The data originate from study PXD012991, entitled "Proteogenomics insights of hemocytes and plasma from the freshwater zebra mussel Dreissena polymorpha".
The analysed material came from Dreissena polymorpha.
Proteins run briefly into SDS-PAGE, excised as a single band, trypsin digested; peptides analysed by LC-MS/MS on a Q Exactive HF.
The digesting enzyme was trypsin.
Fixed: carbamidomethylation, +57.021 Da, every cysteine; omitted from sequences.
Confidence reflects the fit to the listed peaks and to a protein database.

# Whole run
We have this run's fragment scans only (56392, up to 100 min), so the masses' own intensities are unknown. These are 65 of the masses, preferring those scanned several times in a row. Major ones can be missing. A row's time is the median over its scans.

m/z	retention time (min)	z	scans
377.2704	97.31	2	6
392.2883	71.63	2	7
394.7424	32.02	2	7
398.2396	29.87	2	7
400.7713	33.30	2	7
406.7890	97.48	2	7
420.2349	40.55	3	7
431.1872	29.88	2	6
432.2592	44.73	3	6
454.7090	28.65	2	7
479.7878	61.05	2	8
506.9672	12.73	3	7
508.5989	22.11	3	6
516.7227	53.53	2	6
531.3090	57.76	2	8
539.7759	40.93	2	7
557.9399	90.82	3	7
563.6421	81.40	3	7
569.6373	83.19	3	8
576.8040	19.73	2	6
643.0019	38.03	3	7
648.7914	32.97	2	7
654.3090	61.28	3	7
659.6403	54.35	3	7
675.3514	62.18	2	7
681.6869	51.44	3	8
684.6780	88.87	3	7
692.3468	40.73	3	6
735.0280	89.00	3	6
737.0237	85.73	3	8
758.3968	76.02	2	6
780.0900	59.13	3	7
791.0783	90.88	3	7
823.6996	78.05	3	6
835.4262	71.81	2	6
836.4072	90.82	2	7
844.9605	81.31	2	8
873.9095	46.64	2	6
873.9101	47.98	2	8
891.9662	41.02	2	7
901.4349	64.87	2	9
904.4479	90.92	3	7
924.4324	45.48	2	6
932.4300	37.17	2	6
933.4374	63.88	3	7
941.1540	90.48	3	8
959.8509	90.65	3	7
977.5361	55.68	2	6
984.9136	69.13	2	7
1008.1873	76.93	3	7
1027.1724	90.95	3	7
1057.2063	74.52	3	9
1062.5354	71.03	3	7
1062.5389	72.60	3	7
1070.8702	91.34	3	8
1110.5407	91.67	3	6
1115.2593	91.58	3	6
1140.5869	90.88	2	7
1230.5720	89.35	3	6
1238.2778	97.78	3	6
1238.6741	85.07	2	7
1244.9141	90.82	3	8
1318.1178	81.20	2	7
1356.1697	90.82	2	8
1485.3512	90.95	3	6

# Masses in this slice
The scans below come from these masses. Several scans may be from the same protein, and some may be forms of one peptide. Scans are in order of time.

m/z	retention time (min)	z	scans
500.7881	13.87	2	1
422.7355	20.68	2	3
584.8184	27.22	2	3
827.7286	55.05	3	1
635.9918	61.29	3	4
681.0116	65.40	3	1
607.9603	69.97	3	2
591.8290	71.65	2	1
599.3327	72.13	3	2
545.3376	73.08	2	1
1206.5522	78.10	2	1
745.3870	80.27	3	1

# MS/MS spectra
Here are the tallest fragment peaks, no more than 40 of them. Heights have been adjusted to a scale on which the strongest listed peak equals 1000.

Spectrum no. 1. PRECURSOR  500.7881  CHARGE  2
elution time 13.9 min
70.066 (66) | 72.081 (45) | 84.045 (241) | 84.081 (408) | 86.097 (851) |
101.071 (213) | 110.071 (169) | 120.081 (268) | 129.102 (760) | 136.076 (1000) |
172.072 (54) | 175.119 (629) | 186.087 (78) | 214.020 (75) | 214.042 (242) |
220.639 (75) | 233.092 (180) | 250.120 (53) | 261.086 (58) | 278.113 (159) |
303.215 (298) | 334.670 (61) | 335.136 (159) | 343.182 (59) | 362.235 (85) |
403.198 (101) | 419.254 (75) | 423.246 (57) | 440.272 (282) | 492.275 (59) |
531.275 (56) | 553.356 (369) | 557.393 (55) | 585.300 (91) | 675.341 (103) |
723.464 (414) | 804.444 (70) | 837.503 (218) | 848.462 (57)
Rank 1: YNGLIHKR [99%]
Labelled peaks: K-17 immonium at 84.081 | L/I immonium at 86.097 | H immonium at 110.071 | Y immonium at 136.076 | int NG at 172.072 | y1 at 175.119 | a2 at 250.120 | b2-17 at 261.086 | b2 at 278.113 | y2 at 303.215 | b3 at 335.136 | y6^2+ at 362.235 | y7^2+ at 419.254 | y3-17 at 423.246 | y3 at 440.272 | precursor-17^2+ at 492.275 | y4 at 553.356 | y6 at 723.464 | y7 at 837.503

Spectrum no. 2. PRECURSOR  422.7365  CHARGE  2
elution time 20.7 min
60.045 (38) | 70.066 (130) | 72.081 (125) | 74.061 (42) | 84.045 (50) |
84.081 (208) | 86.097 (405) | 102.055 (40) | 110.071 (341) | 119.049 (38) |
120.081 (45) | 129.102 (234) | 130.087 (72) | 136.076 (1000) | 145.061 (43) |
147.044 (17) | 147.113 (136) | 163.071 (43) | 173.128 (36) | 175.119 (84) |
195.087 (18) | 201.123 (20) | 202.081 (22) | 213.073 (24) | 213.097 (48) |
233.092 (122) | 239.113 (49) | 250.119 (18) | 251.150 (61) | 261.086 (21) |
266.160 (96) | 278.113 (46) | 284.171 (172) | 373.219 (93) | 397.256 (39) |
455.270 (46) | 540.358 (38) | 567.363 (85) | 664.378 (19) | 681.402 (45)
Compared with scan 1, this peptide measures about 156.10 Da lighter. Shared peaks include that scan's b2. Shifted by that mass: scan 1's y2 to 147.113 (y1 here), y3 to 284.171 (y2 here), y4 to 397.256 (y3 here), y6 to 567.363 (y5 here), y7 to 681.402 (y6 here).
Rank 1: YNGLIHK [99%]
Labelled peaks: K-17 immonium at 84.081 | L/I immonium at 86.097 | H immonium at 110.071 | y1-18 at 129.102 | y1-17 at 130.087 | Y immonium at 136.076 | y1 at 147.113 | a2 at 250.119 | int IH at 251.150 | b2-17 at 261.086 | y2-18 at 266.160 | b2 at 278.113 | y2 at 284.171 | y3 at 397.256 | y5 at 567.363 | y6-17 at 664.378 | y6 at 681.402

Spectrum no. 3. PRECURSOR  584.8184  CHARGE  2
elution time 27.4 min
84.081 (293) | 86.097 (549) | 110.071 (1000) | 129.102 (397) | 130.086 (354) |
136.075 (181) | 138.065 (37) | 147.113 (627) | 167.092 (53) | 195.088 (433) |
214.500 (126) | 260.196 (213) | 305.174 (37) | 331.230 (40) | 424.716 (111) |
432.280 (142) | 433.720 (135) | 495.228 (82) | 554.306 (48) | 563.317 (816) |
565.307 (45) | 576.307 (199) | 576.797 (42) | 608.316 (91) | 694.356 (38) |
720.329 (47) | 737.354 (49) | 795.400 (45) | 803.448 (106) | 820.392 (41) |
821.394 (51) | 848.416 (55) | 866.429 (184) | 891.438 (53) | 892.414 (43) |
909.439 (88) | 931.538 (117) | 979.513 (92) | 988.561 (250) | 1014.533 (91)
Rank 1: YSRTTQTAIK [85%]
Labelled peaks: K-17 immonium at 84.081 | L/I immonium at 86.097 | y1-18 at 129.102 | y1-17 at 130.086 | Y immonium at 136.075 | y1 at 147.113 | y2 at 260.196 | y3 at 331.230 | y4 at 432.280 | precursor-17^2+ at 576.307 | b6-17 at 720.329 | b6 at 737.354 | b7-18 at 820.392 | b8-17 at 892.414 | b8 at 909.439

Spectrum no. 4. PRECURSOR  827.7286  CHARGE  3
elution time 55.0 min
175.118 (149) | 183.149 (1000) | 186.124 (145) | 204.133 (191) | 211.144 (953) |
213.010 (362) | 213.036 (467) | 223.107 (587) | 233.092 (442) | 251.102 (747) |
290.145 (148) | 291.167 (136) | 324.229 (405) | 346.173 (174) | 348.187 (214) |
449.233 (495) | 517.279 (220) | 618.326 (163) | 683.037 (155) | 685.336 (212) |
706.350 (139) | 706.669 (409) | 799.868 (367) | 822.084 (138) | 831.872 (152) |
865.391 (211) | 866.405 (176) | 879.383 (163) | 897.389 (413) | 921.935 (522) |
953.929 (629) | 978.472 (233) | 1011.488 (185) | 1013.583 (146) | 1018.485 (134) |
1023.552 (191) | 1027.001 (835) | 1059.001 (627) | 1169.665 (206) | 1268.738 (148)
Rank 1: YSIPIIMHDRDLM[+15.9949]ACAQTGSGK isolated at M+1 [90%]
Labelled peaks: y2-18 at 186.124 | y2 at 204.133 | a2 at 223.107 | b2-18 at 233.092 | b2 at 251.102 | y3 at 291.167 | int IPI at 324.229 | b3-18 at 346.173 | y4 at 348.187 | y5 at 449.233 | y15-64^2+ at 799.868 | y15^2+ at 831.872 | y16-64^2+ at 865.391 | y9 at 879.383 | y16^2+ at 897.389 | y17-64^2+ at 921.935 | y17^2+ at 953.929 | y19-64^2+ at 1027.001 | y19^2+ at 1059.001

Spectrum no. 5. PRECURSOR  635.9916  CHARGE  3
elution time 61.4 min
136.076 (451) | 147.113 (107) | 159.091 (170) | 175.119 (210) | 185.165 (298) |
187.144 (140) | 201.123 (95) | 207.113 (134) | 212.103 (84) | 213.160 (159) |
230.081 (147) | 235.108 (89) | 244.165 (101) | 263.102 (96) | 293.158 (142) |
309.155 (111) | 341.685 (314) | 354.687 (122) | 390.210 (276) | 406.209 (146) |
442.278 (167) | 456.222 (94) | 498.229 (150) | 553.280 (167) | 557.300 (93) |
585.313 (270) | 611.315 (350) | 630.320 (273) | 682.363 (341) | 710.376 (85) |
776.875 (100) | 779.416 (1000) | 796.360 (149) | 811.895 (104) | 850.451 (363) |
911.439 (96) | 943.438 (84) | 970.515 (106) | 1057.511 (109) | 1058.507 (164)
Rank 1: FDQPPPNFIAPPPQAGGR [90%]
Labelled peaks: y1 at 175.119 | int PN at 212.103 | a2 at 235.108 | b2 at 263.102 | y6^2+ at 293.158 | int PPN at 309.155 | y7^2+ at 341.685 | y8^2+ at 390.210 | int PPPN at 406.209 | int PPNF at 456.222 | int PPPNF at 553.280 | y6 at 585.313 | precursor-17^3+ at 630.320 | y7 at 682.363 | y8 at 779.416 | b7 at 796.360 | y9 at 850.451 | b8 at 943.438

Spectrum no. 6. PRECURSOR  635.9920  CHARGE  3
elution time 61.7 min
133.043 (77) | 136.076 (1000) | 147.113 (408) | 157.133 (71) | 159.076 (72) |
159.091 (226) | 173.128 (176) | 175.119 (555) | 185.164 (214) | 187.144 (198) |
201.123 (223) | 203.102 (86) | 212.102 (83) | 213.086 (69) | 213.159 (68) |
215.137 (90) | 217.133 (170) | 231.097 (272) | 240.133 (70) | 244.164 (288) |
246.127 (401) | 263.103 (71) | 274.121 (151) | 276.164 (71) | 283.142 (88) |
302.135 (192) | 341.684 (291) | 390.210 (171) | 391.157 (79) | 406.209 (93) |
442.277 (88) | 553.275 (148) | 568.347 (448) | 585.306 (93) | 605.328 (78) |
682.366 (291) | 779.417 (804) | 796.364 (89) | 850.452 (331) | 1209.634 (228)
The same precursor as scan 5 and at about the same time. Recurring here: scan 5's b7, y1, y6, y7, y7^2+, y8, y8^2+ and y9.
Rank 1: FDQPPPNFIAPPPQAGGR [90%]
Labelled peaks: y1 at 175.119 | b2 at 263.103 | y7^2+ at 341.684 | y8^2+ at 390.210 | b3 at 391.157 | int PPPN at 406.209 | int PPPNF at 553.275 | y6 at 585.306 | y7 at 682.366 | y8 at 779.417 | b7 at 796.364 | y9 at 850.452

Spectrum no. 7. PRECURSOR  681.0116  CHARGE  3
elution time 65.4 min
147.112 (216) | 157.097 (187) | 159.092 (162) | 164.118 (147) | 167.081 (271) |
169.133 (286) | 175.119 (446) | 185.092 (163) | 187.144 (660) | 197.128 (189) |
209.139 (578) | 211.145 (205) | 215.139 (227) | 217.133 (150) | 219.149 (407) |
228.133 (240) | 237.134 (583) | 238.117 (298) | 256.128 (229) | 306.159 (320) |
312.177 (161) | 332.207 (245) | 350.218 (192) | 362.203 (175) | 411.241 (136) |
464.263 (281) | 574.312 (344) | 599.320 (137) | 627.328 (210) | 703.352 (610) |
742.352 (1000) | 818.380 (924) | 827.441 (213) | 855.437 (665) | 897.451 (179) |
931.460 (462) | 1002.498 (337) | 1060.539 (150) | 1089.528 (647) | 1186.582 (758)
Rank 1: HVINYDLPSAIDEYVHR [99%]
Labelled peaks: int PS-28 at 157.097 | int PS-18 at 167.081 | y1 at 175.119 | int PS at 185.092 | a2 at 209.139 | int LP at 211.145 | int IN at 228.133 | b2 at 237.134 | int PSA-18 at 238.117 | int PSA at 256.128 | y2 at 312.177 | b3-18 at 332.207 | b3 at 350.218 | y3 at 411.241 | b4 at 464.263 | y4 at 574.312 | b5 at 627.328 | y5 at 703.352 | b6 at 742.352 | y6 at 818.380 | a7 at 827.441 | b7 at 855.437 | y7 at 931.460 | y8 at 1002.498 | y9 at 1089.528 | y10 at 1186.582

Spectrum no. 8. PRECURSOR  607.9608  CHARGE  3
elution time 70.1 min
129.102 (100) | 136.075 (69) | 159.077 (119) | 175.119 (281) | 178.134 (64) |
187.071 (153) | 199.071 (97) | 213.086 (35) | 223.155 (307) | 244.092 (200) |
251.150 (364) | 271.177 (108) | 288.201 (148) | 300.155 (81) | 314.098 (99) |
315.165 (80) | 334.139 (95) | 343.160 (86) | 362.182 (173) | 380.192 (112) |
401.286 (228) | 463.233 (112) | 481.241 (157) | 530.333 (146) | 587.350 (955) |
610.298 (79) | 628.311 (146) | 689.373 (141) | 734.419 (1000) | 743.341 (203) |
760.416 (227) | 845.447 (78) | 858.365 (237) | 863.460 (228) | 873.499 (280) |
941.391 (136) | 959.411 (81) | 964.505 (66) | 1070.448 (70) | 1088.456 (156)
Rank 1: HIETFDDTEFGEIIR [99%]
Labelled peaks: int GE-28 at 159.077 | y1 at 175.119 | int GE at 187.071 | a2 at 223.155 | b2 at 251.150 | y2-17 at 271.177 | y2 at 288.201 | int GEI at 300.155 | int EFG at 334.139 | b3-18 at 362.182 | b3 at 380.192 | y3 at 401.286 | b4-18 at 463.233 | b4 at 481.241 | y4 at 530.333 | y5 at 587.350 | b5-18 at 610.298 | b5 at 628.311 | y6 at 734.419 | b6 at 743.341 | y7-18 at 845.447 | b7 at 858.365 | y7 at 863.460 | b8-18 at 941.391 | b8 at 959.411 | y8 at 964.505 | b9-18 at 1070.448 | b9 at 1088.456

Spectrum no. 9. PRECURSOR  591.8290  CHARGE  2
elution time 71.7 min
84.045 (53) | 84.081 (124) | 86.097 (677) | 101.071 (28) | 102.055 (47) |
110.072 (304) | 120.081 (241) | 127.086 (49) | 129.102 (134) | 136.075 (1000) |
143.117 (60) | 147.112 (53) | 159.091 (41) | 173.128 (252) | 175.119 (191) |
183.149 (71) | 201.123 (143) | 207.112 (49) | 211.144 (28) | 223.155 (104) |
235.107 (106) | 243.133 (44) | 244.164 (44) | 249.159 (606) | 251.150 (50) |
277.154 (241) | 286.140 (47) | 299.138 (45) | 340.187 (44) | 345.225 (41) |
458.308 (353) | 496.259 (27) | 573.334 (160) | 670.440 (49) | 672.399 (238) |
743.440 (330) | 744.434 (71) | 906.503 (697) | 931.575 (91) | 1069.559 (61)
Rank 1: LYYAVDLGLR [99%]
Labelled peaks: L/I immonium at 86.097 | Y immonium at 136.075 | y1 at 175.119 | int YA-28 at 207.112 | int YA at 235.107 | a2 at 249.159 | b2 at 277.154 | int AVD at 286.140 | y3 at 345.225 | y4 at 458.308 | y5 at 573.334 | y6 at 672.399 | y7 at 743.440 | y8 at 906.503 | y9 at 1069.559

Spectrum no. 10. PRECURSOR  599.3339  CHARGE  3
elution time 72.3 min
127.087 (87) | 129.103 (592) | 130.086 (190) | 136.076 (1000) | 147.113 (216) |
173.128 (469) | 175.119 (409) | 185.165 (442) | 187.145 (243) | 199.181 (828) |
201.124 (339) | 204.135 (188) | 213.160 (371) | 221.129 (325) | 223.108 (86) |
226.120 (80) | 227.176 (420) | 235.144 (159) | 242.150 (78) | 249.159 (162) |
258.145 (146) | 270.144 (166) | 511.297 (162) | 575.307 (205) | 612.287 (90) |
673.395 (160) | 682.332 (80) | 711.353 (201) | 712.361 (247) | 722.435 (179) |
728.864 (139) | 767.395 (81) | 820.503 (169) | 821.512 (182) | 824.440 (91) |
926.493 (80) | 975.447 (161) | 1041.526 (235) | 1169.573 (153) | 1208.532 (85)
Rank 1: ILISSLQDTLHGIEEK [99%]
Labelled peaks: y1-18 at 129.103 | y1-17 at 130.086 | y1 at 147.113 | a2 at 199.181 | b2 at 227.176 | y2-18 at 258.145 | y5 at 575.307 | y6 at 712.361 | y13^2+ at 728.864 | y8 at 926.493 | y9 at 1041.526 | y10 at 1169.573

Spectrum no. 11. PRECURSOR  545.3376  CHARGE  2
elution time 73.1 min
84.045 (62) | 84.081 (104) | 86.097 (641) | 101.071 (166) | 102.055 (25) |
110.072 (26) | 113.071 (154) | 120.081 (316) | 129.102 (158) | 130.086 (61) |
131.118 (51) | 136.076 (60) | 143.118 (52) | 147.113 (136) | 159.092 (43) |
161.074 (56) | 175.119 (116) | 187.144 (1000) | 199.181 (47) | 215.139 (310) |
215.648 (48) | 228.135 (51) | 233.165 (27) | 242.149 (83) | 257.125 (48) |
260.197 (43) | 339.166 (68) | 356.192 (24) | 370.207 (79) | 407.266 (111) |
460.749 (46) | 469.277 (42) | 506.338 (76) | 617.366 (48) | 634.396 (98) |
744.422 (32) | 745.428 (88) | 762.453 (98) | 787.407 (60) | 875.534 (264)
Rank 1: TLLQQVFLK [99%]
Labelled peaks: Q-17 immonium at 84.045 | K-17 immonium at 84.081 | L/I immonium at 86.097 | Q immonium at 101.071 | F immonium at 120.081 | y1-18 at 129.102 | y1-17 at 130.086 | y1 at 147.113 | a2 at 187.144 | b2 at 215.139 | int QV at 228.135 | int LQ at 242.149 | int QQ at 257.125 | y2 at 260.197 | int QQV at 356.192 | int LQQ at 370.207 | y3 at 407.266 | int LQQV at 469.277 | y4 at 506.338 | y5-17 at 617.366 | y5 at 634.396 | y6-17 at 745.428 | y6 at 762.453 | y7 at 875.534

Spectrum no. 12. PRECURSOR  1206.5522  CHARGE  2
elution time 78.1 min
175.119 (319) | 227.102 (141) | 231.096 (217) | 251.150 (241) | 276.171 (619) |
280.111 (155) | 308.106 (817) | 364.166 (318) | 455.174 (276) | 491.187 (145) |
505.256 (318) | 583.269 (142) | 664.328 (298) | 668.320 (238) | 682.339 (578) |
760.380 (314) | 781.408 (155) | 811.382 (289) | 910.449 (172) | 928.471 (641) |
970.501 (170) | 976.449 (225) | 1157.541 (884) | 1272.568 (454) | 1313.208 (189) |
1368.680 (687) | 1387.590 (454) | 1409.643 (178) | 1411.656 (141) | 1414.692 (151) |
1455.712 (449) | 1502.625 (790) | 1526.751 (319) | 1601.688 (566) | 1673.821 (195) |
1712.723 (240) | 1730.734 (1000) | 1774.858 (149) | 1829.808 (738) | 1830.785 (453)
Rank 1: TEMEFTFASPSDVYYQAAQVK [90%]
Labelled peaks: b2 at 231.096 | y8 at 970.501 | y12 at 1368.680 | y13 at 1455.712 | y14 at 1526.751 | y15 at 1673.821 | y16 at 1774.858

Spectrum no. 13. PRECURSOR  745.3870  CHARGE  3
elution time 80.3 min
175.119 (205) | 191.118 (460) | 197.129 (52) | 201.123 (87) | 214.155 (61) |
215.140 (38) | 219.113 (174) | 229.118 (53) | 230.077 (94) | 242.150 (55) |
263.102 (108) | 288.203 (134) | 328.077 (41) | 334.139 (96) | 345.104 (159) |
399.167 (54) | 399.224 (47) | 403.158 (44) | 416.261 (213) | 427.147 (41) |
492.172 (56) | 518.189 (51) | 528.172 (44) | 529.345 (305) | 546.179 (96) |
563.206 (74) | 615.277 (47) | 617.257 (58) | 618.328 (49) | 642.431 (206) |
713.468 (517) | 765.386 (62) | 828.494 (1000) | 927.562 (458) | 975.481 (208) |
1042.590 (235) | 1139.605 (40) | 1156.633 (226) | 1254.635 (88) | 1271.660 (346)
Rank 1: QLFQ[+0.9840]DVADKLVPTLDECIK isolated at M+1 [45%]; or QLFQDVADKLVPTLDECIK isolated at M+2 [10%]
Labelled peaks for the leading candidate: a2 at 214.155 | b2 at 242.150 | b5-18 at 615.277 | y8 at 975.481

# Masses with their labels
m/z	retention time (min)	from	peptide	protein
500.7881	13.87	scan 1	YNGLIHKR	Large ribosomal subunit protein eL28 (A0A9D4J8T0)
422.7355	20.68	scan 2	YNGLIHK	Large ribosomal subunit protein eL28 (A0A9D4J8T0)
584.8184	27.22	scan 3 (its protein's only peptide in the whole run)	YSRTTQTAIK	Uncharacterized protein (A0A9D4RMQ5) (rests on one peptide)
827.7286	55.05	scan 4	YSIPIIMHDRDLM[+15.9949]ACAQTGSGK isolated at M+1	RNA helicase (A0A9D4JDD9)
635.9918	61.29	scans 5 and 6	FDQPPPNFIAPPPQAGGR	RNA helicase (A0A9D4JDD9)
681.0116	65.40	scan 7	HVINYDLPSAIDEYVHR	a variant or close relative of RNA helicase (A0A9D4JDD9)
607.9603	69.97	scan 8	HIETFDDTEFGEIIR	RNA helicase (A0A9D4JDD9)
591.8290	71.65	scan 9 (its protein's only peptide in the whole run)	LYYAVDLGLR	Uncharacterized protein (A0A9D4MWF2) (rests on one peptide)
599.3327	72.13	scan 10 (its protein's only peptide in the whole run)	ILISSLQDTLHGIEEK	Cleavage and polyadenylation specificity factor subunit 6 (A0A9D4N3H5) (rests on one peptide)
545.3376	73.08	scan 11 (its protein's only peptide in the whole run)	TLLQQVFLK	Protein BCCIP homolog (A0A9D4EXY8) (rests on one peptide)
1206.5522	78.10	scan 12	TEMEFTFASPSDVYYQAAQVK	F-ATPase delta subunit (A0A9D4CUV5)
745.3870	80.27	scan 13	QLFQ[+0.9840]DVADKLVPTLDECIK isolated at M+1 (only a guess)	Uncharacterized protein (A0A9D4E731), if the peptide is right

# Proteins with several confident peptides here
- Scans 1 and 2: 2 peptides of Large ribosomal subunit protein eL28 (DPMN_154082, A0A9D4J8T0). These scans cover residues 42-49 of its 137 residues.
- Scans 4, 5, 6, 7 and 8: 4 peptides of RNA helicase (DPMN_135998, A0A9D4JDD9) or of its close relatives.